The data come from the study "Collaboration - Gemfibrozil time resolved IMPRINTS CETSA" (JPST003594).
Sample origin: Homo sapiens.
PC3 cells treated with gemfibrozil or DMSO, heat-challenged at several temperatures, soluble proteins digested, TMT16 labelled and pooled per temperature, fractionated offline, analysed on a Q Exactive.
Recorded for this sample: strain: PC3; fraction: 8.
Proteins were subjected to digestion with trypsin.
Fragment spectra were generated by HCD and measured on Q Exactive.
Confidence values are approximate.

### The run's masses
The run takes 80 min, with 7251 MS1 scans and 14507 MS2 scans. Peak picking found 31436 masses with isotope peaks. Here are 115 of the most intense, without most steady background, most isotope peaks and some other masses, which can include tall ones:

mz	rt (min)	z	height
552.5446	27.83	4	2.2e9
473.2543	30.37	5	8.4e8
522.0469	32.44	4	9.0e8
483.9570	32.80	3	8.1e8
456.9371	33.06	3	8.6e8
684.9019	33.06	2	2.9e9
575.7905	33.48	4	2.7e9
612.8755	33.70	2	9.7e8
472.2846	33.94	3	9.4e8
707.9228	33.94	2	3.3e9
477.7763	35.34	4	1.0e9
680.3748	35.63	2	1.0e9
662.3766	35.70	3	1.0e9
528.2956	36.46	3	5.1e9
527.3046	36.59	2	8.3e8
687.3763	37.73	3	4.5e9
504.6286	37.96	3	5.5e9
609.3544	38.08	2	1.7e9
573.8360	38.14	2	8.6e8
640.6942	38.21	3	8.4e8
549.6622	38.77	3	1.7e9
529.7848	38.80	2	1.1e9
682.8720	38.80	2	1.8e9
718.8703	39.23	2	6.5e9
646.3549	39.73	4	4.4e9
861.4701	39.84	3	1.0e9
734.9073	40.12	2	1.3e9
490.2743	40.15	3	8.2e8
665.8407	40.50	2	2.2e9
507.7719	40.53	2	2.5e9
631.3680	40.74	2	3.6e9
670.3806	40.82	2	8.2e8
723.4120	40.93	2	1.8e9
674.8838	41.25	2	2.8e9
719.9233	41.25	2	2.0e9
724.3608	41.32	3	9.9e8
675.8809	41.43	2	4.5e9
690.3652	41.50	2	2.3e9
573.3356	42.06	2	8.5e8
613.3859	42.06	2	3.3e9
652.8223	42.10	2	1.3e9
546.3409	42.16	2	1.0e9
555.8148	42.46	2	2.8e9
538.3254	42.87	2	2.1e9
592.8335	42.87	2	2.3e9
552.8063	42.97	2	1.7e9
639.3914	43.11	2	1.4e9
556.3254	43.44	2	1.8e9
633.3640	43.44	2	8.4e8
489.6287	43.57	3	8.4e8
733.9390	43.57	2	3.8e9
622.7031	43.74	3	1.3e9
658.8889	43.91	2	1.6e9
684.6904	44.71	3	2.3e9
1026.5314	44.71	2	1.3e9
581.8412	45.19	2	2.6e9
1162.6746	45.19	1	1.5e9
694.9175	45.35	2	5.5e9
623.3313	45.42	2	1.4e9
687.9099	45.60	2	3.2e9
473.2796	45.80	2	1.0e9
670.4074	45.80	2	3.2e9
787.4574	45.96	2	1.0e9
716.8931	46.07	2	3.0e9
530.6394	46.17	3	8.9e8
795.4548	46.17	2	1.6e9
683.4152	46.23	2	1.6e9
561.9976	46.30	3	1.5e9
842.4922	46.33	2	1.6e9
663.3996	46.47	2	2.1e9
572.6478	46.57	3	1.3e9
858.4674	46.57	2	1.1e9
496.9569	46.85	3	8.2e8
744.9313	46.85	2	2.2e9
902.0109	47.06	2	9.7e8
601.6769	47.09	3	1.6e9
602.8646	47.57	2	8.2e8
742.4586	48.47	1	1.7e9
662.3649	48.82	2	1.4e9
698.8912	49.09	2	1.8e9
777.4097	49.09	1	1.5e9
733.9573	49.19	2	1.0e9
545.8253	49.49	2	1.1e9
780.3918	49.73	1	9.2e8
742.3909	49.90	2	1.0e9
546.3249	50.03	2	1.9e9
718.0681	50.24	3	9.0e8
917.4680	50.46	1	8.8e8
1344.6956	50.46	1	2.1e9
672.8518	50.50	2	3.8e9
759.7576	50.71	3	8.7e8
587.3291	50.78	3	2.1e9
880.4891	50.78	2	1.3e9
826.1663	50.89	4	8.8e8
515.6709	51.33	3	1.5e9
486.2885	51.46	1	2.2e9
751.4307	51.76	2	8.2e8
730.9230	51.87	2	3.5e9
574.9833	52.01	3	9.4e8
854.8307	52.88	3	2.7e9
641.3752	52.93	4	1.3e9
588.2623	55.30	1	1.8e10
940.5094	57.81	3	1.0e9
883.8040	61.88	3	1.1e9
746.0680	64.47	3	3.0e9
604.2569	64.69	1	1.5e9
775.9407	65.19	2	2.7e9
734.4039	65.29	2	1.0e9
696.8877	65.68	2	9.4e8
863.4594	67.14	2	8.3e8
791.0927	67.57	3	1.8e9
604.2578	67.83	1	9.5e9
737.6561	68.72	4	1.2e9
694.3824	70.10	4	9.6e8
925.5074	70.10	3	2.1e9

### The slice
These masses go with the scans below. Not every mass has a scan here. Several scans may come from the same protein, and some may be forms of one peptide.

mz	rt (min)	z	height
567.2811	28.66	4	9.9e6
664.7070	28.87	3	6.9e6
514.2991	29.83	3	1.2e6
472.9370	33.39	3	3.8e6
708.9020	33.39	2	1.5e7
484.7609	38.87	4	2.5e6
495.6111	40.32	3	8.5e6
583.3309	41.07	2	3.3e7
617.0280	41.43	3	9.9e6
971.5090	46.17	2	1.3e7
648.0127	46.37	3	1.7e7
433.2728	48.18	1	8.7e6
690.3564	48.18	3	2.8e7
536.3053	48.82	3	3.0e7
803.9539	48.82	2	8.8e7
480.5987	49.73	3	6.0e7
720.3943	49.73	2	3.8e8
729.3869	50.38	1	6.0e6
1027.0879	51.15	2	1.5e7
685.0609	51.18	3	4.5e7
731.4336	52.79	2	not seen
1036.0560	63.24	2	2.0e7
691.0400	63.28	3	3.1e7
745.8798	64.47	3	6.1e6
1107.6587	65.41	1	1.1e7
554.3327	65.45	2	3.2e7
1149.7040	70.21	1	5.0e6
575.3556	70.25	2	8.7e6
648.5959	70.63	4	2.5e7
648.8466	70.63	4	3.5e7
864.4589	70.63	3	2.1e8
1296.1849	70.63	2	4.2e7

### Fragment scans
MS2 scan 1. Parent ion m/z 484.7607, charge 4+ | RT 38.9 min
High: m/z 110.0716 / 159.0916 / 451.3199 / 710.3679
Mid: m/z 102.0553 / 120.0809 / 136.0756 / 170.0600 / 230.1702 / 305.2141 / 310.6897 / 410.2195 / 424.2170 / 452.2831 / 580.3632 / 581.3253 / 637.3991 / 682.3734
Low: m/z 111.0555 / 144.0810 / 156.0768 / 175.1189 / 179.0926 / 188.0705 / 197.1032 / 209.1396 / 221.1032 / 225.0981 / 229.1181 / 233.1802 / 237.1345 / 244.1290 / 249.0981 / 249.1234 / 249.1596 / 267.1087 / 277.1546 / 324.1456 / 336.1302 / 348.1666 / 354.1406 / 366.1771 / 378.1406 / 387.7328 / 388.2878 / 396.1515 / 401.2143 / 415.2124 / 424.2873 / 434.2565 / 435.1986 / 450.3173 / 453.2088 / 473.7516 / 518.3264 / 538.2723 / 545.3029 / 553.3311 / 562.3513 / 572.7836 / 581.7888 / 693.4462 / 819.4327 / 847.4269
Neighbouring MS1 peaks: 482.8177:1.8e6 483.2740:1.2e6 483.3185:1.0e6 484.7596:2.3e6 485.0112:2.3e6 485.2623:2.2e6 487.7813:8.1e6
Plausible peptides: {"(tmtpro)-FEEHVESHWK(tmtpro)": "near certain"}
Peak assignments:
mz,ion
102.0553,imm. E
110.0716,imm. H
120.0809,imm. F
159.0916,imm. W
197.1032,internal SH-CO
209.1396,internal HV-CO
225.0981,internal SH
229.1181,internal VE
237.1345,internal HV
249.0981,internal EH-H2O
267.1087,internal EH
305.2141,intact tag
310.6897,y(2)-NH3^2+
324.1456,internal HW
336.1302,internal ESH-H2O
348.1666,internal EHV-H2O
354.1406,internal ESH
366.1771,internal EHV
378.1406,internal EEH-H2O
387.7328,y(3)^2+
396.1515,internal EEH
415.2124,b(4)-H2O^2+
424.2170,b(4)^2+
424.2873,a(1)
451.3199,y(1)
452.2831,b(1)
453.2088,internal HVES
473.7516,b(5)^2+
538.2723,b(6)^2+
545.3029,y(6)^2+
553.3311,a(2)
572.7836,b(7)-H2O^2+
581.3253,b(2)
581.7888,b(7)^2+
637.3991,y(2)
682.3734,a(3)
710.3679,b(3)
819.4327,a(4)
847.4269,b(4)

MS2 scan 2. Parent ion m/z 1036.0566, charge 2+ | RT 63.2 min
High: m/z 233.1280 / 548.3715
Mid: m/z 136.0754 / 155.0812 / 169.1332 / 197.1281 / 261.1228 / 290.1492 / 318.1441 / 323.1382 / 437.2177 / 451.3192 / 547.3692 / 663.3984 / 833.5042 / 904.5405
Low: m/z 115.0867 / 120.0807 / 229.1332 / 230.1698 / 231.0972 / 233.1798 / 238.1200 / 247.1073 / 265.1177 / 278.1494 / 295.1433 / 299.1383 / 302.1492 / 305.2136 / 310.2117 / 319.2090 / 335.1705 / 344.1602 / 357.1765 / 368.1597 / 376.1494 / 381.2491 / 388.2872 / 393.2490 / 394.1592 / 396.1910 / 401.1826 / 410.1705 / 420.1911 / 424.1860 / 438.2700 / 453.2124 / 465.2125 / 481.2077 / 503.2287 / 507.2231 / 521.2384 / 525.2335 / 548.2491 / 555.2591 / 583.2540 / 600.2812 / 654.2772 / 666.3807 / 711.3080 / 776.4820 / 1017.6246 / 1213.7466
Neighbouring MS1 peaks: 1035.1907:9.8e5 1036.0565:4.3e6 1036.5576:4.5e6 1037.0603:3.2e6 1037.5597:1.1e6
Plausible peptides: {"FGPYYTEPVIAGLDPK(tmtpro)": "near certain"}
Peak assignments:
mz,ion
120.0807,imm. F
136.0754,imm. Y
155.0812,internal GP
169.1332,internal PV-CO
197.1281,internal PV
231.0972,internal TE
233.1280,internal PY-CO
247.1073,internal YT-H2O
261.1228,internal PY
265.1177,internal YT
302.1492,b(3)
305.2136,intact tag
310.2117,internal PVI
318.1441,internal GPY
357.1765,internal AGLD
376.1494,internal YTE-H2O
381.2491,internal PVIA
394.1592,internal YTE
424.1860,internal PYY
437.2177,a(4)
438.2700,internal PVIAG
451.3192,y(1)
465.2125,b(4)
481.2077,internal GPYY
525.2335,internal PYYT
548.3715,y(2)
654.2772,internal PYYTE
663.3984,y(3)
711.3080,b(6)-H2O
776.4820,y(4)
833.5042,y(5)
904.5405,y(6)
1017.6246,y(7)
1213.7466,y(9)

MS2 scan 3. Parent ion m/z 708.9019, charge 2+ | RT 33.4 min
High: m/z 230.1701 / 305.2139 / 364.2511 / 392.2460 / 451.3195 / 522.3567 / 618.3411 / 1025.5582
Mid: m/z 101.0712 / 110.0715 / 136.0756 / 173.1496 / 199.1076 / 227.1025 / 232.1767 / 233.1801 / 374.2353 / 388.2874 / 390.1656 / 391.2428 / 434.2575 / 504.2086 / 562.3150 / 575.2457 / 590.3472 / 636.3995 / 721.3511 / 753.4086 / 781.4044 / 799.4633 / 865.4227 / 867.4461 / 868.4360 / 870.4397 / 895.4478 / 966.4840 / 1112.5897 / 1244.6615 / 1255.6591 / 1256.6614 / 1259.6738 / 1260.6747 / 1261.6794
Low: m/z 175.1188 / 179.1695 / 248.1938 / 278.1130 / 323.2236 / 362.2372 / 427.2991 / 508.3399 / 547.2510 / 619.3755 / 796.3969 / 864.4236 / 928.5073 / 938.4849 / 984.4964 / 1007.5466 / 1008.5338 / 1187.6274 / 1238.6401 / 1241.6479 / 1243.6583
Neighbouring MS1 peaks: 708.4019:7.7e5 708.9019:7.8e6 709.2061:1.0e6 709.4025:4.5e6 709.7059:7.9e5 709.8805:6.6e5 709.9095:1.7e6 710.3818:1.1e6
Plausible peptides: {"(tmtpro)-SPEYNAK(tmtpro)": "near certain"}
Peak assignments:
mz,ion
136.0756,imm. Y
199.1076,internal PE-CO
227.1025,internal PE
278.1130,internal YN
305.2139,intact tag
364.2511,a(1)
390.1656,internal PEY
392.2460,b(1)
451.3195,y(1)
504.2086,internal PEYN
522.3567,y(2)
575.2457,internal PEYNA
590.3472,a(3)
618.3411,b(3)
619.3755,y(3)-NH3
636.3995,y(3)
753.4086,a(4)
781.4044,b(4)
799.4633,y(4)
895.4478,b(5)
928.5073,y(5)
938.4849,a(6)
966.4840,b(6)
1007.5466,y(6)-H2O
1008.5338,y(6)-NH3
1025.5582,y(6)

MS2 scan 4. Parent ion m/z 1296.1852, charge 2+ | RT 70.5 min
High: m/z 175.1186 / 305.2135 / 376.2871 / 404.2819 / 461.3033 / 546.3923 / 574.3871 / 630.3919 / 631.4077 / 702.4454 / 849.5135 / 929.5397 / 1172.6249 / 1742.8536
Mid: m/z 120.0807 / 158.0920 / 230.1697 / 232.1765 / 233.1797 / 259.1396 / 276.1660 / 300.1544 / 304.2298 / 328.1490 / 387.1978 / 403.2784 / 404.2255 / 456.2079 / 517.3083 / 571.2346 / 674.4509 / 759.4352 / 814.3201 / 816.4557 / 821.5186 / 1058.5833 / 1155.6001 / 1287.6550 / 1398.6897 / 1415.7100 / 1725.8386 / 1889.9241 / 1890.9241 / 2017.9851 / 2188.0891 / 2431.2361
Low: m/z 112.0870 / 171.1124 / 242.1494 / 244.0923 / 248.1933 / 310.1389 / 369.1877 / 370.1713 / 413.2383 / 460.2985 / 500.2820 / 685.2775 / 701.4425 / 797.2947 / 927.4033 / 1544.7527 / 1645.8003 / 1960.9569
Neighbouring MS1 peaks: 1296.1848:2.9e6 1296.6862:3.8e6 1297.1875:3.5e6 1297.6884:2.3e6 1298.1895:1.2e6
Plausible peptides: {"(tmtpro)-VGIGAFPTEQDNEIGELLQTR": "near certain"}
Peak assignments:
mz,ion
112.0870,imm. R-NH3
120.0807,imm. F
158.0920,y(1)-NH3
171.1124,internal GI
175.1186,y(1)
242.1494,internal LQ
244.0923,internal QD
259.1396,y(2)-NH3
276.1660,y(2)
300.1544,internal EIG
305.2135,intact tag
310.1389,internal PTE-H2O
328.1490,internal PTE
376.2871,a(1)
387.1978,y(3)-NH3
404.2255,y(3)
404.2819,b(1)
413.2383,internal IGEL
456.2079,internal PTEQ
461.3033,b(2)
500.2820,y(4)-NH3
517.3083,y(4)
546.3923,a(3)
571.2346,internal PTEQD
574.3871,b(3)
630.3919,y(5)
631.4077,b(4)
674.4509,a(5)
685.2775,internal PTEQDN
702.4454,b(5)
759.4352,y(6)
816.4557,y(7)
821.5186,a(6)
849.5135,b(6)
929.5397,y(8)
1058.5833,y(9)
1155.6001,y(10)-NH3
1172.6249,y(10)
1287.6550,y(11)
1398.6897,y(12)-NH3
1415.7100,y(12)
1544.7527,y(13)
1645.8003,y(14)
1725.8386,y(15)-NH3
1742.8536,y(15)
1889.9241,y(16)
1890.9241,y(16) isotope
1960.9569,y(17)
2017.9851,y(18)
2188.0891,y(20)

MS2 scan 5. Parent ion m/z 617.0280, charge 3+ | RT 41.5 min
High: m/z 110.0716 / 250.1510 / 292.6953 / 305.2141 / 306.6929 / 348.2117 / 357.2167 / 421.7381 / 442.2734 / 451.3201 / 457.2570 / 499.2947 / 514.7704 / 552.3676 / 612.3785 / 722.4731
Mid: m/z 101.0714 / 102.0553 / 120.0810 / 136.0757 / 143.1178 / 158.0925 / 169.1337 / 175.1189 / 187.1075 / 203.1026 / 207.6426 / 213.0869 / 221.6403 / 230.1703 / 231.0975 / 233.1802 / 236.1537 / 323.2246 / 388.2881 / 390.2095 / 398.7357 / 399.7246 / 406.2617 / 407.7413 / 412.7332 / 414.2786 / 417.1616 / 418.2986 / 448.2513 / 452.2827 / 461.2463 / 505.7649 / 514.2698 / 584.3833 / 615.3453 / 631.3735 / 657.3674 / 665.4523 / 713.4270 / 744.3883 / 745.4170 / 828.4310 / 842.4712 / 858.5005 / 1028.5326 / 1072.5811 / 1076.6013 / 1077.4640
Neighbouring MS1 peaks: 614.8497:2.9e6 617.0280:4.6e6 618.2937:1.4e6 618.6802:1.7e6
Plausible peptides: {"(tmtpro)-HGLTEADVGITK(tmtpro)": "near certain"}
Peak assignments:
mz,ion
102.0553,imm. E
110.0716,imm. H
203.1026,internal TE-CO
213.0869,internal TE-H2O
221.6403,b(1)^2+
231.0975,internal TE
250.1510,b(2)^2+
305.2141,intact tag
306.6929,b(3)^2+
348.2117,b(4)-H2O^2+
357.2167,b(4)^2+
412.7332,b(5)-H2O^2+
414.2786,a(1)
417.1616,internal TEAD
421.7381,b(5)^2+
442.2734,b(1)
448.2513,b(6)-H2O^2+
451.3201,y(1)
457.2570,b(6)^2+
499.2947,b(2)
505.7649,b(7)-H2O^2+
514.7704,b(7)^2+
552.3676,y(2)
584.3833,a(3)
612.3785,b(3)
665.4523,y(3)
713.4270,b(4)
722.4731,y(4)
842.4712,b(5)
1028.5326,b(7)
Another precursor seems to contribute: (tmtpro)-FYEQM(ox)NGPVAGASR (3+, m/z 616.31): y(1) 175.1189, y(4) 390.2095, y(5) 461.2463, b(2) 615.3453, y(7) 657.3674, b(3) 744.3883, y(9) 828.4310

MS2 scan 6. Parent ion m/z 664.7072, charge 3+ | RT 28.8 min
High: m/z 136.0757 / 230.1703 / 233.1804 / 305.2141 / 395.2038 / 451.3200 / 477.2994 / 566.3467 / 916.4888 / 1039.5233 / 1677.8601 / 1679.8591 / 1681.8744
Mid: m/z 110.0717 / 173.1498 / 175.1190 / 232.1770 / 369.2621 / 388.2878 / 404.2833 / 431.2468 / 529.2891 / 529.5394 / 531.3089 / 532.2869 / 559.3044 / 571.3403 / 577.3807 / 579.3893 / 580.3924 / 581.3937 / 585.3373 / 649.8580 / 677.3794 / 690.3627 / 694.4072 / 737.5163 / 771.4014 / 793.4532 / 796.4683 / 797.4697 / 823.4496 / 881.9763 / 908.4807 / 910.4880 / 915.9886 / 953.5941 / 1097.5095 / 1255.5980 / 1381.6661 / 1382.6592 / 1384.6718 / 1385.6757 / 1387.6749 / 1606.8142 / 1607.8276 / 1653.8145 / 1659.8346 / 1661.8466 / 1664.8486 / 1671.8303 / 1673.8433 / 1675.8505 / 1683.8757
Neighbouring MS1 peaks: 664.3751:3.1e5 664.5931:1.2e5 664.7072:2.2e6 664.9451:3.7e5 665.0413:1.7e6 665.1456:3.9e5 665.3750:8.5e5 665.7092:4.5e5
Plausible peptides: {"(tmtpro)-K(tmtpro)TDSEEQDK(tmtpro)": "near certain"}
Peak assignments:
mz,ion
305.2141,intact tag
369.2621,b(1)^2+
451.3200,y(1)
477.2994,b(3)^2+
566.3467,y(2)
585.3373,b(5)^2+
649.8580,b(6)^2+
677.3794,y(3)-NH3
694.4072,y(3)
737.5163,b(1)
771.4014,b(8)^2+
823.4496,y(4)
953.5941,b(3)
1039.5233,y(6)
1255.5980,y(8)

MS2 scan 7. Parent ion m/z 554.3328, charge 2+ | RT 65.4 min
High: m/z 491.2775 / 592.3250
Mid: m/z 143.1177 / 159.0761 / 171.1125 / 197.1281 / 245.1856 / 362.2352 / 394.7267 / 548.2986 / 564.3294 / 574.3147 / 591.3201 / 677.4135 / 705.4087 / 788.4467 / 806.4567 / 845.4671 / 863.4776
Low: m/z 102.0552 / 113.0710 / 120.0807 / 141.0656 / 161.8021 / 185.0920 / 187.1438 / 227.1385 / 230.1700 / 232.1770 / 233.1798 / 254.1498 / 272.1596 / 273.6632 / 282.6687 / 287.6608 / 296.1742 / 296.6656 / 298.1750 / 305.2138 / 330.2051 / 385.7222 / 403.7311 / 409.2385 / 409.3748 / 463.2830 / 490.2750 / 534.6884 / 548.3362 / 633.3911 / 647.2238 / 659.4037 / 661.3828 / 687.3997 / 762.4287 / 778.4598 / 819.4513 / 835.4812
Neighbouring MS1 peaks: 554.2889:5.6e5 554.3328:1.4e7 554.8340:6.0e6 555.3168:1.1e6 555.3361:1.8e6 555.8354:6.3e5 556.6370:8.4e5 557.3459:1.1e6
Plausible peptides: {"(tmtpro)-GETITGLL": "near certain"}
Peak assignments:
mz,ion
102.0552,imm. E
141.0656,internal TG-H2O
143.1177,internal GL-CO
159.0761,internal TG
171.1125,internal GL
245.1856,y(2)
254.1498,internal ITG-H2O
272.1596,internal ITG
305.2138,intact tag
362.2352,b(1)
463.2830,a(2)
491.2775,b(2)
564.3294,a(3)
574.3147,b(3)-H2O
592.3250,b(3)
677.4135,a(4)
687.3997,b(4)-H2O
705.4087,b(4)
778.4598,a(5)
788.4467,b(5)-H2O
806.4567,b(5)
835.4812,a(6)
845.4671,b(6)-H2O
863.4776,b(6)

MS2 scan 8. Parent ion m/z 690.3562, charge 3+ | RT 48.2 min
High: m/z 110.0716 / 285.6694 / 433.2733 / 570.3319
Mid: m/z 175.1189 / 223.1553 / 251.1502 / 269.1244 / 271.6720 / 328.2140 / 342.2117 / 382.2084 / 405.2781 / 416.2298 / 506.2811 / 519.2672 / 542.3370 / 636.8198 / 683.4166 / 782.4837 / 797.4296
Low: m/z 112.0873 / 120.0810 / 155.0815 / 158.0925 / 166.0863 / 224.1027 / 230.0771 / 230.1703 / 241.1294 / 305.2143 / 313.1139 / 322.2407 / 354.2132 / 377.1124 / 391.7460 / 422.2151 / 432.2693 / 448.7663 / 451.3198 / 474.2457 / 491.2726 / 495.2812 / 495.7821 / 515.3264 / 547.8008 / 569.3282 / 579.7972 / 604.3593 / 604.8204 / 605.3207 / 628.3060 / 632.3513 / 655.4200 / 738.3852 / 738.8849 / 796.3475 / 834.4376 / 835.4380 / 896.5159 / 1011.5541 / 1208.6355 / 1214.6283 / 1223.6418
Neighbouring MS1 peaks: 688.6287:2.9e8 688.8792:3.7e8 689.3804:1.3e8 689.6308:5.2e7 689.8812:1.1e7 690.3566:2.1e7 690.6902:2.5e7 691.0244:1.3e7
Plausible peptides: {"(tmtpro)-QHIVNDM(ox)NPGNLHLF": "near certain"}
Peak assignments:
mz,ion
110.0716,imm. H
120.0810,imm. F
155.0815,internal PG
166.0863,y(1)
223.1553,internal HI-CO
230.0771,internal ND
251.1502,internal HI
269.1244,internal NPG
285.6694,b(2)^2+
305.2143,intact tag
342.2117,b(3)^2+
377.1124,internal NDM(ox)
382.2084,internal PGNL
391.7460,b(4)^2+
405.2781,a(1)
416.2298,y(3)
422.2151,internal GNLH
433.2733,b(1)
448.7663,b(5)^2+
506.2811,b(6)^2+
519.2672,internal PGNLH
542.3370,a(2)
570.3319,b(2)
579.7972,b(7)^2+
628.3060,b(8)-NH3^2+
632.3513,internal PGNLHL
636.8198,b(8)^2+
655.4200,a(3)
683.4166,b(3)
782.4837,b(4)
797.4296,y(7)
1011.5541,b(6)
1208.6355,b(8)-CH4SO

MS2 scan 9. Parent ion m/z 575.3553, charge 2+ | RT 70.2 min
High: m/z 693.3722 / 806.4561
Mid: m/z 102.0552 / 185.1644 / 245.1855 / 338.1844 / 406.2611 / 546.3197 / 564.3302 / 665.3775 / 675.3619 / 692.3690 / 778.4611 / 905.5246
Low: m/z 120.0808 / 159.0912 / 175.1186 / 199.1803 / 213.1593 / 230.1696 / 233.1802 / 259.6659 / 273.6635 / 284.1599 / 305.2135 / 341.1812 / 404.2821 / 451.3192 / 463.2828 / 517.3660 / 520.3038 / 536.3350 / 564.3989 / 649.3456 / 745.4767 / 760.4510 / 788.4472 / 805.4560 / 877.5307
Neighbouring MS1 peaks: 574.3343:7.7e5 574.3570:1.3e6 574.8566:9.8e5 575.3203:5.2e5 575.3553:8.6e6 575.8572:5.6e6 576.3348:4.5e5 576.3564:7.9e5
Plausible peptides: {"(tmtpro)-TGTELVLL": "near certain"}
Peak assignments:
mz,ion
102.0552,imm. E
185.1644,internal LV-CO
213.1593,internal LV
245.1855,y(2)
305.2135,intact tag
406.2611,b(1)
463.2828,b(2)
536.3350,a(3)
546.3197,b(3)-H2O
564.3302,b(3)
665.3775,a(4)
675.3619,b(4)-H2O
693.3722,b(4)
778.4611,a(5)
788.4472,b(5)-H2O
806.4561,b(5)
877.5307,a(6)
905.5246,b(6)

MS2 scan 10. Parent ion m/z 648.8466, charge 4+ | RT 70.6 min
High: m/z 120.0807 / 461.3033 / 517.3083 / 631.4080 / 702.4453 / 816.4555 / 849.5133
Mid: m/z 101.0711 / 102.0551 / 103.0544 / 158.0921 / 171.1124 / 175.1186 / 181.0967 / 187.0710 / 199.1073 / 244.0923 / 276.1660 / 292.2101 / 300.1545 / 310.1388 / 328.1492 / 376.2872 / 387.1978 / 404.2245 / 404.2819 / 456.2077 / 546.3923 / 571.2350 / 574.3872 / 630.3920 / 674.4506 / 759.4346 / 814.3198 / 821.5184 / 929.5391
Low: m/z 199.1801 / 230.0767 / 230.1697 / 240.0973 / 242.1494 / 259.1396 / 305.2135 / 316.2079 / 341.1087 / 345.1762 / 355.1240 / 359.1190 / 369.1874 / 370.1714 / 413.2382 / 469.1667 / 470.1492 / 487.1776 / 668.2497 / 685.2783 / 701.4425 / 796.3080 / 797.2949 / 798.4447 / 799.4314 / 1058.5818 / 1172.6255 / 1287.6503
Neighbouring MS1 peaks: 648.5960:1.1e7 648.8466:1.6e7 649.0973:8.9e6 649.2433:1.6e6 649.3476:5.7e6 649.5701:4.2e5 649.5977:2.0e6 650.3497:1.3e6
Plausible peptides: {"(tmtpro)-VGIGAFPTEQDNEIGELLQTR selected as M+1": "near certain"}
Peak assignments:
mz,ion
101.0711,imm. Q
102.0551,imm. E
120.0807,imm. F
158.0921,y(1)-NH3
171.1124,internal GI
175.1186,y(1)
181.0967,internal PT-H2O
187.0710,internal GE
199.1073,internal PT
230.0767,internal DN
242.1494,internal LQ
244.0923,internal QD
259.1396,y(2)-NH3
276.1660,y(2)
300.1545,internal EIG
305.2135,intact tag
310.1388,internal PTE-H2O
328.1492,internal PTE
341.1087,internal DNE-H2O
359.1190,internal DNE
376.2872,a(1)
387.1978,y(3)-NH3
404.2245,y(3)
404.2819,b(1)
413.2382,internal IGEL
456.2077,internal PTEQ
461.3033,b(2)
487.1776,internal EQDN
517.3083,y(4)
546.3923,a(3)
571.2350,internal PTEQD
574.3872,b(3)
630.3920,y(5)
631.4080,b(4)
674.4506,a(5)
685.2783,internal PTEQDN
702.4453,b(5)
759.4346,y(6)
798.4447,y(7)-H2O
799.4314,y(7)-NH3
816.4555,y(7)
821.5184,a(6)
849.5133,b(6)
929.5391,y(8)
1058.5818,y(9)
1172.6255,y(10)
1287.6503,y(11)

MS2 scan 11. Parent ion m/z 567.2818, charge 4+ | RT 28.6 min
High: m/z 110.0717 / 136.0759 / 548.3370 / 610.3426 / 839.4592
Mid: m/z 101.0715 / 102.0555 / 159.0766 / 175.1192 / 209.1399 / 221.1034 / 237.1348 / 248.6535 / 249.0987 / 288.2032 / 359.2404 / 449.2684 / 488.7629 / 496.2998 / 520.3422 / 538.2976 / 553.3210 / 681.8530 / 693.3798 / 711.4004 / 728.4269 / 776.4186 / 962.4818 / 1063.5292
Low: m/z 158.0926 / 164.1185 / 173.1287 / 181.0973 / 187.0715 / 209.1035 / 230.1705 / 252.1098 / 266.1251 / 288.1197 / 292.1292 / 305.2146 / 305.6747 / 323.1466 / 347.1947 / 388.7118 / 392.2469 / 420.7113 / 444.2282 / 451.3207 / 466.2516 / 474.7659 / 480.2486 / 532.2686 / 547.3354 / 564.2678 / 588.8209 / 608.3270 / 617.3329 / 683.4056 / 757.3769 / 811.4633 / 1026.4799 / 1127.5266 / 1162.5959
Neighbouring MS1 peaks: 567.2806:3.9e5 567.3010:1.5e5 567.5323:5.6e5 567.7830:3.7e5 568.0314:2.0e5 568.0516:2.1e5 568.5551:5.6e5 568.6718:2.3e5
Plausible peptides: {"(tmtpro)-SGVYQHVTGEM(ox)M(ox)GGHAIR": "near certain"}
Peak assignments:
mz,ion
101.0715,imm. Q
102.0555,imm. E
110.0717,imm. H
136.0759,imm. Y
158.0926,y(1)-NH3
159.0766,internal TG
175.1192,y(1)
187.0715,internal GE
209.1035,internal HA
209.1399,internal HV-CO
237.1348,internal HV
248.6535,y(4)^2+
252.1098,internal GGH
266.1251,internal QH
288.1197,internal TGE
288.2032,y(2)
292.1292,internal YQ
305.2146,intact tag
305.6747,y(6)^2+
323.1466,internal GGHA
359.2404,y(3)
392.2469,b(1)
449.2684,b(2)
480.2486,b(6)-NH3^2+
488.7629,b(6)^2+
496.2998,y(4)
520.3422,a(3)
538.2976,b(7)^2+
548.3370,b(3)
553.3210,y(5)
588.8209,b(8)^2+
608.3270,b(9)-H2O^2+
610.3426,y(6)
617.3329,b(9)^2+
681.8530,b(10)^2+
683.4056,a(4)
693.3798,y(7)-CH4SO
711.4004,b(4)
757.3769,y(7)
811.4633,a(5)
839.4592,b(5)
1026.4799,y(10)-CH4SO
1127.5266,y(11)-CH4SO

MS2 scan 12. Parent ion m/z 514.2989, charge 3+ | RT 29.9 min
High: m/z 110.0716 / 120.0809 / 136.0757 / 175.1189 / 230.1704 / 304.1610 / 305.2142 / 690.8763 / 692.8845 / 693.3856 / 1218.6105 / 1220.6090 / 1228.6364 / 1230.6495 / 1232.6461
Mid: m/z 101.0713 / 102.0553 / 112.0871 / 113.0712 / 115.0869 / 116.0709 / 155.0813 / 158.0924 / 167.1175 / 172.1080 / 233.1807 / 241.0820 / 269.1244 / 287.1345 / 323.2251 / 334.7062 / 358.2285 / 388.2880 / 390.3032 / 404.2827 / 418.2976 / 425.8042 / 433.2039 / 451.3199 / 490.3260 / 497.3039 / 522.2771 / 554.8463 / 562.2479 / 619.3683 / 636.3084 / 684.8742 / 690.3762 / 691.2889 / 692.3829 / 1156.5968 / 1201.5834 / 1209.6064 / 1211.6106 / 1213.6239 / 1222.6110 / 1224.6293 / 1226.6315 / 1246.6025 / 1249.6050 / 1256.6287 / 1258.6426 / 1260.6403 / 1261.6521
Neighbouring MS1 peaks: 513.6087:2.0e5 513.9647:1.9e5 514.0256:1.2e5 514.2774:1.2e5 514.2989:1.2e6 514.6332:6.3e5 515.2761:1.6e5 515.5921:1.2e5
Plausible peptides: {"(tmtpro)-LK(tmtpro)EEEER": "toss-up", "(tmtpro)-IK(tmtpro)EEEER": "toss-up"}
The I/L forms fit the peaks equally well.
Peak assignments (best match):
mz,ion
102.0553,imm. E
112.0871,imm. R-NH3
158.0924,y(1)-NH3
175.1189,y(1)
287.1345,y(2)-NH3
304.1610,y(2)
305.2142,intact tag
390.3032,a(1)
418.2976,b(1)
425.8042,b(2)^2+
433.2039,y(3)
490.3260,b(3)^2+
554.8463,b(4)^2+
562.2479,y(4)
619.3683,b(5)^2+
691.2889,y(5)

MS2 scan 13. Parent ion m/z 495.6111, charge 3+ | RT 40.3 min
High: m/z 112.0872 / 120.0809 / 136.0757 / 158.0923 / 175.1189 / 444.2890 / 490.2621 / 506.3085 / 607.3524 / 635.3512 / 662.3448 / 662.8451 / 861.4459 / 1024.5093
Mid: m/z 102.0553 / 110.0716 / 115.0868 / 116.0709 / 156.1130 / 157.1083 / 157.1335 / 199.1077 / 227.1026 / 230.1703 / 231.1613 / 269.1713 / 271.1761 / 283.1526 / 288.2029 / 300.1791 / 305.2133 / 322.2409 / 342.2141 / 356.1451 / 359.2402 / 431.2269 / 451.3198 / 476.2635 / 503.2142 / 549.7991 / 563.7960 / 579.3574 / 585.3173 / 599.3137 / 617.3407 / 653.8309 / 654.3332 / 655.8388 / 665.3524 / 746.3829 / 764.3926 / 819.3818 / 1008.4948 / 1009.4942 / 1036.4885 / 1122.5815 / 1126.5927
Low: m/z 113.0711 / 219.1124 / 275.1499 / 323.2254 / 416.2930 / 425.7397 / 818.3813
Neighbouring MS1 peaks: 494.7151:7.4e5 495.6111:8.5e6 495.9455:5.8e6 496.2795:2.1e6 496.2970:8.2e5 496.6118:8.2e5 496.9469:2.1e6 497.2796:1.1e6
Plausible peptides: {"(tmtpro)-RYPEEFALR": "near certain"}
Peak assignments:
mz,ion
102.0553,imm. E
112.0872,imm. R-NH3
120.0809,imm. F
136.0757,imm. Y
157.1083,y(1)-H2O
158.0923,y(1)-NH3
175.1189,y(1)
199.1077,internal PE-CO
219.1124,internal FA
227.1026,internal PE
231.1613,b(1)^2+
271.1761,y(2)-NH3
288.2029,y(2)
305.2133,intact tag
342.2141,y(3)-NH3
356.1451,internal PEE
359.2402,y(3)
425.7397,b(4)^2+
431.2269,y(7)^2+
490.2621,b(5)^2+
503.2142,internal PEEF
506.3085,y(4)
563.7960,b(6)^2+
599.3137,b(7)^2+
607.3524,b(2)-NH3
617.3407,y(5)-H2O
635.3512,y(5)
746.3829,y(6)-H2O
764.3926,y(6)
861.4459,y(7)
1024.5093,y(8)
1126.5927,b(6)

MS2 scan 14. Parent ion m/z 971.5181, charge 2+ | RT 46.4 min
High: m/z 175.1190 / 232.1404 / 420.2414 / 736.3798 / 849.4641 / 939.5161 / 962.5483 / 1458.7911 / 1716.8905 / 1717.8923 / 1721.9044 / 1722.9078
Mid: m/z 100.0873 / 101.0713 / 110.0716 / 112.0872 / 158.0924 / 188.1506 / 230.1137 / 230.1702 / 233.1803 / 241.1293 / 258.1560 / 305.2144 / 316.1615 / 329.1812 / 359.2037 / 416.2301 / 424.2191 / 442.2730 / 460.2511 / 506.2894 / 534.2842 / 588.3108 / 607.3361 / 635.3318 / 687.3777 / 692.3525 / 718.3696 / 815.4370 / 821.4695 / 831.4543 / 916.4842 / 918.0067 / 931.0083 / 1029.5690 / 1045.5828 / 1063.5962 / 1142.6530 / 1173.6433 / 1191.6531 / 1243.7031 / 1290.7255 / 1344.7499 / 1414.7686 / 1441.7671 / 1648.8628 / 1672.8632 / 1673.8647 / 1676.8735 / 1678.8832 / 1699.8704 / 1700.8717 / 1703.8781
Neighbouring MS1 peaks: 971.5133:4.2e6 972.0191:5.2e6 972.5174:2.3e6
Plausible peptides: {"(tmtpro)-DNTTLLTQVQTTM(ox)R": "near certain"}
Peak assignments:
mz,ion
101.0713,imm. Q
112.0872,imm. R-NH3
158.0924,y(1)-NH3
175.1190,y(1)
258.1560,y(2)-CH4SO
305.2144,intact tag
329.1812,internal TQV
359.2037,y(3)-CH4SO
420.2414,b(1)
460.2511,y(4)-CH4SO
506.2894,a(2)
534.2842,b(2)
588.3108,y(5)-CH4SO
607.3361,a(3)
635.3318,b(3)
687.3777,y(6)-CH4SO
718.3696,b(4)-H2O
736.3798,b(4)
815.4370,y(7)-CH4SO
821.4695,a(5)
831.4543,b(5)-H2O
849.4641,b(5)
916.4842,y(8)-CH4SO
939.5161,p-CH4SO^2+
962.5483,b(6)
1029.5690,y(9)-CH4SO
1045.5828,b(7)-H2O
1063.5962,b(7)
1142.6530,y(10)-CH4SO
1173.6433,b(8)-H2O
1191.6531,b(8)
1243.7031,y(11)-CH4SO
1290.7255,b(9)
1344.7499,y(12)-CH4SO
1458.7911,y(13)-CH4SO

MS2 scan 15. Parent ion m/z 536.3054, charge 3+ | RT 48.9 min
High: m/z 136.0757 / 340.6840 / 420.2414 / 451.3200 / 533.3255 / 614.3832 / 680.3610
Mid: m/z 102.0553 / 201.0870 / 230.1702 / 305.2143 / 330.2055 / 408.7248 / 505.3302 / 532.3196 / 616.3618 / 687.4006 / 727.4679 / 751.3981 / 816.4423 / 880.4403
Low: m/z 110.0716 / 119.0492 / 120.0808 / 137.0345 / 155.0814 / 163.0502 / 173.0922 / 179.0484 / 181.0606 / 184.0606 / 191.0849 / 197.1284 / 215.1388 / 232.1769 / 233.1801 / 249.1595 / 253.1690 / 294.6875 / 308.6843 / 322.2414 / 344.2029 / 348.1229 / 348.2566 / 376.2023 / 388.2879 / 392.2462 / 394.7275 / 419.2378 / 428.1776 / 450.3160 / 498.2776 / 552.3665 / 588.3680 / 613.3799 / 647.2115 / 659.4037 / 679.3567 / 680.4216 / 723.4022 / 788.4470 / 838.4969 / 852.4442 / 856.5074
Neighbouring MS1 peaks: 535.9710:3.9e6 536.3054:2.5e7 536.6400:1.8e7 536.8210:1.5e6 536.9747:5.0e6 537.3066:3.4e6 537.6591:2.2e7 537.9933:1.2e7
Plausible peptides: {"(tmtpro)-DIM(ox)AEIYK(tmtpro)": "near certain"}
Peak assignments:
mz,ion
102.0553,imm. E
136.0757,imm. Y
173.0922,internal AE-CO
201.0870,internal AE
305.2143,intact tag
348.1229,internal M(ox)AE
392.2462,a(1)
420.2414,b(1)
451.3200,y(1)
505.3302,a(2)
533.3255,b(2)
614.3832,y(2)
616.3618,b(3)-CH4SO
680.3610,b(3)
687.4006,b(4)-CH4SO
723.4022,a(4)
727.4679,y(3)
751.3981,b(4)
816.4423,b(5)-CH4SO
838.4969,y(4)-H2O
852.4442,a(5)
856.5074,y(4)
880.4403,b(5)

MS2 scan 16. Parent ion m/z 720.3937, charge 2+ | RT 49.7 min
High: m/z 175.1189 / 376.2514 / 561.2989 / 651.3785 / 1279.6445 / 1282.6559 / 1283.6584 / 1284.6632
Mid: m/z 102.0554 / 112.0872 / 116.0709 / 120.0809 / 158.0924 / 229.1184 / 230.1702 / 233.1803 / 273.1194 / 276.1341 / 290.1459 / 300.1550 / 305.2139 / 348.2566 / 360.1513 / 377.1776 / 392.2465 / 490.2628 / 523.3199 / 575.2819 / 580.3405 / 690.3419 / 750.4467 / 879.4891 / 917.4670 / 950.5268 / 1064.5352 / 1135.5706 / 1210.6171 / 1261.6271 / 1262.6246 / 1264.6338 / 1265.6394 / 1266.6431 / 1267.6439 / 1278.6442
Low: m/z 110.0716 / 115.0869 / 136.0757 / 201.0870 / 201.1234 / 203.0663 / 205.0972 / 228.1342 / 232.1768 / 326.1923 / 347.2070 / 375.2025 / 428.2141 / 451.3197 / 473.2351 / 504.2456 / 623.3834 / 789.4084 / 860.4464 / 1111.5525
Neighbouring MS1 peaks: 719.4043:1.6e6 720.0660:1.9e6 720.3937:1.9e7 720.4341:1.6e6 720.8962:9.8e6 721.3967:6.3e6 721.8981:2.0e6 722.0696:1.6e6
Plausible peptides: {"(tmtpro)-AFGAVEAISDR": "near certain"}
Peak assignments:
mz,ion
102.0554,imm. E
112.0872,imm. R-NH3
120.0809,imm. F
158.0924,y(1)-NH3
175.1189,y(1)
201.0870,internal EA
201.1234,internal IS
203.0663,internal SD
205.0972,internal FG
228.1342,internal GAV
229.1184,internal VE
273.1194,y(2)-NH3
276.1341,internal FGA
290.1459,y(2)
300.1550,internal AVE
305.2139,intact tag
348.2566,a(1)
360.1513,y(3)-NH3
375.2025,internal FGAV
376.2514,b(1)
377.1776,y(3)
473.2351,y(4)-NH3
490.2628,y(4)
523.3199,b(2)
561.2989,y(5)
580.3405,b(3)
623.3834,a(4)
651.3785,b(4)
690.3419,y(6)
750.4467,b(5)
789.4084,y(7)
860.4464,y(8)
879.4891,b(6)
917.4670,y(9)
950.5268,b(7)
1064.5352,y(10)

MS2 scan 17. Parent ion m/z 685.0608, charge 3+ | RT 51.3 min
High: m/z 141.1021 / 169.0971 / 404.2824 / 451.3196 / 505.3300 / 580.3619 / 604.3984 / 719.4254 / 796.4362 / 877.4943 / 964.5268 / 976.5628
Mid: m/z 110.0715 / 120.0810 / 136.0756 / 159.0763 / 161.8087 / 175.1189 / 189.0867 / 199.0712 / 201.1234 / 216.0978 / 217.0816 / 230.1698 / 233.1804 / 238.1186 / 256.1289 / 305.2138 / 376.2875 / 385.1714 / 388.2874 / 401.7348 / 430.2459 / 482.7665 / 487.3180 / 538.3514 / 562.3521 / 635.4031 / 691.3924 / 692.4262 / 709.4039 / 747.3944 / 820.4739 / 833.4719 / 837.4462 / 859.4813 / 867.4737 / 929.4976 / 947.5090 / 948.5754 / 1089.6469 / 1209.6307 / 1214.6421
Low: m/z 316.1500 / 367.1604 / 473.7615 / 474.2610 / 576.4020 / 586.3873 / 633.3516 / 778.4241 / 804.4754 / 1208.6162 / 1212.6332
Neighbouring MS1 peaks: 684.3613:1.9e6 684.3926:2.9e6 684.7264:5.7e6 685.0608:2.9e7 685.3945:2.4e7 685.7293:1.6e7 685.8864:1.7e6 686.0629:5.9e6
Plausible peptides: {"(tmtpro)-VTVDTGVIPASEEK(tmtpro)": "near certain"}
Peak assignments:
mz,ion
141.1021,internal PA-CO
159.0763,internal TG
169.0971,internal PA
189.0867,internal DT-CO
199.0712,internal DT-H2O
201.1234,internal TV
217.0816,internal DT
238.1186,internal PAS-H2O
256.1289,internal PAS
305.2138,intact tag
316.1500,internal TVD
376.2875,a(1)
385.1714,internal PASE
404.2824,b(1)
451.3196,y(1)
473.7615,y(6)-H2O^2+
474.2610,y(6)-H2O^2+ isotope
482.7665,y(6)^2+
487.3180,b(2)-H2O
505.3300,b(2)
562.3521,y(2)-H2O
576.4020,a(3)
580.3619,y(2)
586.3873,b(3)-H2O
604.3984,b(3)
691.3924,y(3)-H2O
709.4039,y(3)
719.4254,b(4)
778.4241,y(4)-H2O
796.4362,y(4)
820.4739,b(5)
859.4813,b(6)-H2O
867.4737,y(5)
877.4943,b(6)
964.5268,y(6)
976.5628,b(7)
1089.6469,b(8)

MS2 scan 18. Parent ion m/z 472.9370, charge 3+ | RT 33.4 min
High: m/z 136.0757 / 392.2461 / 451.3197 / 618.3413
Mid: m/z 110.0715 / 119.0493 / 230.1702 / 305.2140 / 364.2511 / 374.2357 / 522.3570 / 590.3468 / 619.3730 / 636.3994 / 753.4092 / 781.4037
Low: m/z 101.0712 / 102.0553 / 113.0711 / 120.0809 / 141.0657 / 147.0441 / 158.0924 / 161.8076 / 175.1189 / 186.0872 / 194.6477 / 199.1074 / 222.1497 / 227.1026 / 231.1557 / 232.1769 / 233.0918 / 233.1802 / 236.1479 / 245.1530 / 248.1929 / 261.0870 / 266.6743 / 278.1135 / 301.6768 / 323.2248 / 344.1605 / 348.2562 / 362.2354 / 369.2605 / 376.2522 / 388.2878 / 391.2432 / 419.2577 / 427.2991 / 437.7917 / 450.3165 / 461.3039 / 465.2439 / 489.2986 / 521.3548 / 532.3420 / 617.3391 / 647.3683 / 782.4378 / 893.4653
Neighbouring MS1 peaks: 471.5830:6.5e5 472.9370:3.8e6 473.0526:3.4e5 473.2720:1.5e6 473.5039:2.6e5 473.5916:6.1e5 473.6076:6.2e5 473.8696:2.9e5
Same neutral mass as scan 3, in a different charge state and at about the same time. Recurring here: that scan's b(1), b(3), b(4), y(1), y(2) and y(3).
Plausible peptides: {"(tmtpro)-SPEYNAK(tmtpro)": "near certain"}
Peak assignments:
mz,ion
102.0553,imm. E
136.0757,imm. Y
158.0924,internal NA-CO
186.0872,internal NA
199.1074,internal PE-CO
227.1026,internal PE
278.1135,internal YN
305.2140,intact tag
364.2511,a(1)
392.2461,b(1)
451.3197,y(1)
461.3039,a(2)
489.2986,b(2)
522.3570,y(2)
590.3468,a(3)
618.3413,b(3)
619.3730,y(3)-NH3
636.3994,y(3)
753.4092,a(4)
781.4037,b(4)
782.4378,y(4)-NH3

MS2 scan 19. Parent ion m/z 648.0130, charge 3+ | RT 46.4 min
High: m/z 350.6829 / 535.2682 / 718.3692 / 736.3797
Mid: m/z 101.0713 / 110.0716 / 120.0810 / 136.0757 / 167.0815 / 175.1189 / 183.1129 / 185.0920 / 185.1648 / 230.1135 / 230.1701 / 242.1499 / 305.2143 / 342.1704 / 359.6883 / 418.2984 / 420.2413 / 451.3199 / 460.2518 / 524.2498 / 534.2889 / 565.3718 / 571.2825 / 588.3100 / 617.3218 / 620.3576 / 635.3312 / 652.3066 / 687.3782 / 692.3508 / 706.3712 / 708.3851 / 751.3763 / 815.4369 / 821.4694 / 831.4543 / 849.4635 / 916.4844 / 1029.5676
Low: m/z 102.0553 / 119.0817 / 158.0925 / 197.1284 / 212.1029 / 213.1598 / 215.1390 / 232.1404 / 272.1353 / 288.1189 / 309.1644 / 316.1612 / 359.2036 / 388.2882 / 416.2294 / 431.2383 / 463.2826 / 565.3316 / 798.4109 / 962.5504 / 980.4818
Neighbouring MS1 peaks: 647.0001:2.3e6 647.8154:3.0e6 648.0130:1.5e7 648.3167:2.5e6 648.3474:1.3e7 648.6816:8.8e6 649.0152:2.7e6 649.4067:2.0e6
The same neutral mass as scan 14, in a different charge state and at about the same time. The peaks in common include that scan's b(1), b(2), b(3), b(4), b(5), b(6) and y(1).
Plausible peptides: {"(tmtpro)-DNTTLLTQVQTTM(ox)R": "near certain"}
Peak assignments:
mz,ion
101.0713,imm. Q
158.0925,y(1)-NH3
175.1189,y(1)
212.1029,y(3)^2+
305.2143,intact tag
359.2036,y(3)-CH4SO
420.2413,b(1)
460.2518,y(4)-CH4SO
524.2498,y(4)
534.2889,b(2)
588.3100,y(5)-CH4SO
617.3218,b(3)-H2O
635.3312,b(3)
652.3066,y(5)
687.3782,y(6)-CH4SO
708.3851,a(4)
718.3692,b(4)-H2O
736.3797,b(4)
751.3763,y(6)
815.4369,y(7)-CH4SO
821.4694,a(5)
831.4543,b(5)-H2O
849.4635,b(5)
916.4844,y(8)-CH4SO
962.5504,b(6)
980.4818,y(8)
1029.5676,y(9)-CH4SO

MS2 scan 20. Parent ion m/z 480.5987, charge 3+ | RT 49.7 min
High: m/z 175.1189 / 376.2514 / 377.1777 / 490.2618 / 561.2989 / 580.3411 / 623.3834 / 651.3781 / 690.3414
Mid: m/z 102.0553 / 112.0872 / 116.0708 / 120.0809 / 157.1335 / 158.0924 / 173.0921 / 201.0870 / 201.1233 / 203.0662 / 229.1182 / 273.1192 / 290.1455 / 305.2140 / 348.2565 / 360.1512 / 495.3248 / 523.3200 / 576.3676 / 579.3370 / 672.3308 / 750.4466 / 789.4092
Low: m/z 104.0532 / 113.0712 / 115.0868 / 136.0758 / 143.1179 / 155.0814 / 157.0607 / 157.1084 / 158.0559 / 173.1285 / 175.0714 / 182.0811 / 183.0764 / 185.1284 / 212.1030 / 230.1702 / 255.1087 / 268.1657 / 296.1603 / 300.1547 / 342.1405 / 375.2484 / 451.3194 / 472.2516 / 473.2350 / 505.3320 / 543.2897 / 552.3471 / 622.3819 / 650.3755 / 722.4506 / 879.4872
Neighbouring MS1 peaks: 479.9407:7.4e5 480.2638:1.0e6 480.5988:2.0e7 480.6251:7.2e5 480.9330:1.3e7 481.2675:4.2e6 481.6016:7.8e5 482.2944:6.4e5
The same neutral mass as scan 16, in a different charge state and at about the same time. Shared peaks include that scan's b(6), y(1), y(2), y(3), y(4), y(5), y(6) and y(7).
Plausible peptides: {"(tmtpro)-AFGAVEAISDR": "near certain"}
Peak assignments:
mz,ion
102.0553,imm. E
112.0872,imm. R-NH3
120.0809,imm. F
157.1084,y(1)-H2O
157.1335,internal AI-CO
158.0924,y(1)-NH3
173.0921,internal EA-CO
173.1285,internal IS-CO
175.0714,internal SD-CO
175.1189,y(1)
183.0764,internal EA-H2O
185.1284,internal AI
201.0870,internal EA
201.1233,internal IS
203.0662,internal SD
229.1182,internal VE
273.1192,y(2)-NH3
290.1455,y(2)
300.1547,internal AVE
305.2140,intact tag
348.2565,a(1)
360.1512,y(3)-NH3
376.2514,b(1)
377.1777,y(3)
472.2516,y(4)-H2O
473.2350,y(4)-NH3
490.2618,y(4)
495.3248,a(2)
523.3200,b(2)
543.2897,y(5)-H2O
552.3471,a(3)
561.2989,y(5)
580.3411,b(3)
623.3834,a(4)
651.3781,b(4)
672.3308,y(6)-H2O
690.3414,y(6)
722.4506,a(5)
750.4466,b(5)
789.4092,y(7)
879.4872,b(6)

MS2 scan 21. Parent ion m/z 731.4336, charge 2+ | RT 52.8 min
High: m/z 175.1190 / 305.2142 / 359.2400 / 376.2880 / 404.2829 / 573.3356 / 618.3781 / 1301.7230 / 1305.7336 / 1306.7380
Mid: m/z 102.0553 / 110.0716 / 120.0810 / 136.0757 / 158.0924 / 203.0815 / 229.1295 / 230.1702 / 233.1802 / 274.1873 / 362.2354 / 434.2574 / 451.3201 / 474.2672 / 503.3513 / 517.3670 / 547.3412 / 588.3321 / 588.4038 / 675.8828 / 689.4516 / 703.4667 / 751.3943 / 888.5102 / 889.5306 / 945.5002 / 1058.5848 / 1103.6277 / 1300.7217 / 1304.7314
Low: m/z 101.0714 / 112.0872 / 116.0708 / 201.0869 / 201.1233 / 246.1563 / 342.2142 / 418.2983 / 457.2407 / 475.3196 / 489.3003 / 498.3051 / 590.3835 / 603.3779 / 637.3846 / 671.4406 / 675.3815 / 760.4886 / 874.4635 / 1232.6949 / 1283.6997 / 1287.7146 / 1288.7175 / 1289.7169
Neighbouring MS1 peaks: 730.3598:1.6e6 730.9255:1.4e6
Plausible peptides: {"(tmtpro)-VLATAEVDLAR": "near certain"}
Peak assignments:
mz,ion
102.0553,imm. E
112.0872,imm. R-NH3
158.0924,y(1)-NH3
175.1190,y(1)
229.1295,y(2)-NH3
246.1563,y(2)
305.2142,intact tag
342.2142,y(3)-NH3
359.2400,y(3)
376.2880,a(1)
404.2829,b(1)
457.2407,y(4)-NH3
474.2672,y(4)
517.3670,b(2)
573.3356,y(5)
588.4038,b(3)
671.4406,b(4)-H2O
689.4516,b(4)
760.4886,b(5)
874.4635,y(8)
889.5306,b(6)
945.5002,y(9)
1058.5848,y(10)
1103.6277,b(8)

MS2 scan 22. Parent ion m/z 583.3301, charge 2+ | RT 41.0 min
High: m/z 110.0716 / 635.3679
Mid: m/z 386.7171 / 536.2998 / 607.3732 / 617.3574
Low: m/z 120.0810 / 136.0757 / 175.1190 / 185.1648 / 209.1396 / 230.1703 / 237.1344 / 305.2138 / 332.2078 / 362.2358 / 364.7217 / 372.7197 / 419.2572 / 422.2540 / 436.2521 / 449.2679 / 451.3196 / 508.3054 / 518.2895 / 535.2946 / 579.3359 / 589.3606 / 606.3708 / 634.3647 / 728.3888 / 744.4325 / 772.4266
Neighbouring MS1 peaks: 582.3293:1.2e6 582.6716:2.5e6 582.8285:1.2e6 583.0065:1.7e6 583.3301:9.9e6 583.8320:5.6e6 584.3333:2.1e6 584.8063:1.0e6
Plausible peptides: {"(tmtpro)-GSSVHVLY": "very likely"}
Peak assignments:
mz,ion
110.0716,imm. H
136.0757,imm. Y
209.1396,internal VH-CO
237.1344,internal VH
305.2138,intact tag
362.2358,b(1)
386.7171,b(5)^2+
436.2521,b(6)^2+
449.2679,b(2)
508.3054,a(3)
518.2895,b(3)-H2O
536.2998,b(3)
607.3732,a(4)
617.3574,b(4)-H2O
635.3679,b(4)
744.4325,a(5)
772.4266,b(5)

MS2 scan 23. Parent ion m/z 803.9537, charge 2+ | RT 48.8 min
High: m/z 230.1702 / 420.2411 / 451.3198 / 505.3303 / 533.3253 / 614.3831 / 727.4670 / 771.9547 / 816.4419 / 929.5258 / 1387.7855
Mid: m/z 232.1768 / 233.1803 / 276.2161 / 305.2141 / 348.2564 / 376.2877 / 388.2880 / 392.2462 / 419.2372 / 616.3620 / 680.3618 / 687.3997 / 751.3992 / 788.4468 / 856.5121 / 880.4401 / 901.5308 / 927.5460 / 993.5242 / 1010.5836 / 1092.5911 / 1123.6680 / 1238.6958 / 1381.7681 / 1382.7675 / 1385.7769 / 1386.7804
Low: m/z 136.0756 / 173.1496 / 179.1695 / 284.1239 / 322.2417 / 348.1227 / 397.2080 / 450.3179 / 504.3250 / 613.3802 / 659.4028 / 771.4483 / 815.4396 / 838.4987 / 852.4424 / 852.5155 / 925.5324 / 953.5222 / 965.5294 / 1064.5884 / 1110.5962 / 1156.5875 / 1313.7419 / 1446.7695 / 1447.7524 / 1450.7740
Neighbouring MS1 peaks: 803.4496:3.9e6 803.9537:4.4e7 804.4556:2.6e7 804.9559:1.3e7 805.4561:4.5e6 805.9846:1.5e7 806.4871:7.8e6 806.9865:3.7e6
The same neutral mass as scan 15, at another charge and at about the same time. Recurring here: that scan's b(2), b(3), b(4), b(5), y(1), y(2), y(3) and y(4).
Plausible peptides: {"(tmtpro)-DIM(ox)AEIYK(tmtpro)": "near certain"}
Peak assignments:
mz,ion
136.0756,imm. Y
305.2141,intact tag
348.1227,internal M(ox)AE
392.2462,a(1)
420.2411,b(1)
451.3198,y(1)
505.3303,a(2)
533.3253,b(2)
614.3831,y(2)
616.3620,b(3)-CH4SO
680.3618,b(3)
687.3997,b(4)-CH4SO
727.4670,y(3)
751.3992,b(4)
771.9547,p-CH4SO^2+
816.4419,b(5)-CH4SO
838.4987,y(4)-H2O
852.4424,a(5)
856.5121,y(4)
880.4401,b(5)
927.5460,y(5)
929.5258,b(6)-CH4SO
965.5294,a(6)
993.5242,b(6)
1010.5836,y(6)-CH4SO
1092.5911,b(7)-CH4SO
1123.6680,y(7)-CH4SO
1156.5875,b(7)

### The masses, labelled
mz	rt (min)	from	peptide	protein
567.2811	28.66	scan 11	(tmtpro)-SGVYQHVTGEM(ox)M(ox)GGHAIR	CTSB
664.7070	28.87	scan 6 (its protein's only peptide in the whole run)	(tmtpro)-K(tmtpro)TDSEEQDK(tmtpro)	POLE3 (rests on one peptide)
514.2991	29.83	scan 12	(tmtpro)-LK(tmtpro)EEEER (I or L uncertain)	EIF5B (or a close relative)
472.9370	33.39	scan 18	(tmtpro)-SPEYNAK(tmtpro)	MAN2B1
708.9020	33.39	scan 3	(tmtpro)-SPEYNAK(tmtpro)	MAN2B1
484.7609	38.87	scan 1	(tmtpro)-FEEHVESHWK(tmtpro)	TAX1BP1
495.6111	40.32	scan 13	(tmtpro)-RYPEEFALR	PFKFB2
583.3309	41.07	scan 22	(tmtpro)-GSSVHVLY	MAN2B1
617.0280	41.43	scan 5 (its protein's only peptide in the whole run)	(tmtpro)-HGLTEADVGITK(tmtpro)	PUS7 (rests on one peptide)
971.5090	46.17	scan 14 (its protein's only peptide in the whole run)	(tmtpro)-DNTTLLTQVQTTM(ox)R	DCTN2 (rests on one peptide)
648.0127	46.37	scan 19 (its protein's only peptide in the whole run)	(tmtpro)-DNTTLLTQVQTTM(ox)R	DCTN2 (rests on one peptide)
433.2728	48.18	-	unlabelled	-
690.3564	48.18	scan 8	(tmtpro)-QHIVNDM(ox)NPGNLHLF	NDRG1
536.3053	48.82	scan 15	(tmtpro)-DIM(ox)AEIYK(tmtpro)	CTSB
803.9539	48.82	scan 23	(tmtpro)-DIM(ox)AEIYK(tmtpro)	CTSB
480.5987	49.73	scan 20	(tmtpro)-AFGAVEAISDR	CTSB
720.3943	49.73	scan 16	(tmtpro)-AFGAVEAISDR	CTSB
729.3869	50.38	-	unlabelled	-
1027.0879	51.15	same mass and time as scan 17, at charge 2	(tmtpro)-VTVDTGVIPASEEK(tmtpro)	EIF5B
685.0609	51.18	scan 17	(tmtpro)-VTVDTGVIPASEEK(tmtpro)	EIF5B
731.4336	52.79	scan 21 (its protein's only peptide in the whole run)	(tmtpro)-VLATAEVDLAR	EHBP1L1 (rests on one peptide)
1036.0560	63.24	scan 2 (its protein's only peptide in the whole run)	FGPYYTEPVIAGLDPK(tmtpro)	PSMB3 (rests on one peptide)
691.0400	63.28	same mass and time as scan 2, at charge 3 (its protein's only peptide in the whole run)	FGPYYTEPVIAGLDPK(tmtpro)	PSMB3 (rests on one peptide)
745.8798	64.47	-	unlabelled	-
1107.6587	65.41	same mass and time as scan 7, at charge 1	(tmtpro)-GETITGLL	NDRG1
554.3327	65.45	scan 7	(tmtpro)-GETITGLL	NDRG1
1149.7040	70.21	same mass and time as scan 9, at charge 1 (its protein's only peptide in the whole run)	(tmtpro)-TGTELVLL	AKT1S1 (rests on one peptide)
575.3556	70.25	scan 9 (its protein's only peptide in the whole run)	(tmtpro)-TGTELVLL	AKT1S1 (rests on one peptide)
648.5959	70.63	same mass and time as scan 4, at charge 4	(tmtpro)-VGIGAFPTEQDNEIGELLQTR	ADSS2
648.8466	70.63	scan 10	(tmtpro)-VGIGAFPTEQDNEIGELLQTR selected as M+1	ADSS2
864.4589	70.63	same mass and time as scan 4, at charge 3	(tmtpro)-VGIGAFPTEQDNEIGELLQTR	ADSS2
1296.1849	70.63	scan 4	(tmtpro)-VGIGAFPTEQDNEIGELLQTR	ADSS2

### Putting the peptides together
- Scans 3, 18 and 22: 2 peptides of Lysosomal alpha-mannosidase (MAN2B1, O00754). These scans cover residues 284-290 and 346-353 of its 1011 residues.
- Scans 7 and 8: 2 peptides of Protein NDRG1 (NDRG1, Q92597). These scans cover residues 20-27 and 213-227 of its 394 residues.
- Scans 11, 15, 16, 20 and 23: 3 peptides of Cathepsin B (CTSB, P07858). These scans cover residues 110-120, 238-245 and 264-281 of its 339 residues.
- Scans 12 and 17: 2 peptides of Eukaryotic translation initiation factor 5B (EIF5B, O60841). These scans cover residues 285-298 and 351-357 of its 1220 residues. 1 of the peptides could also come from a close relative.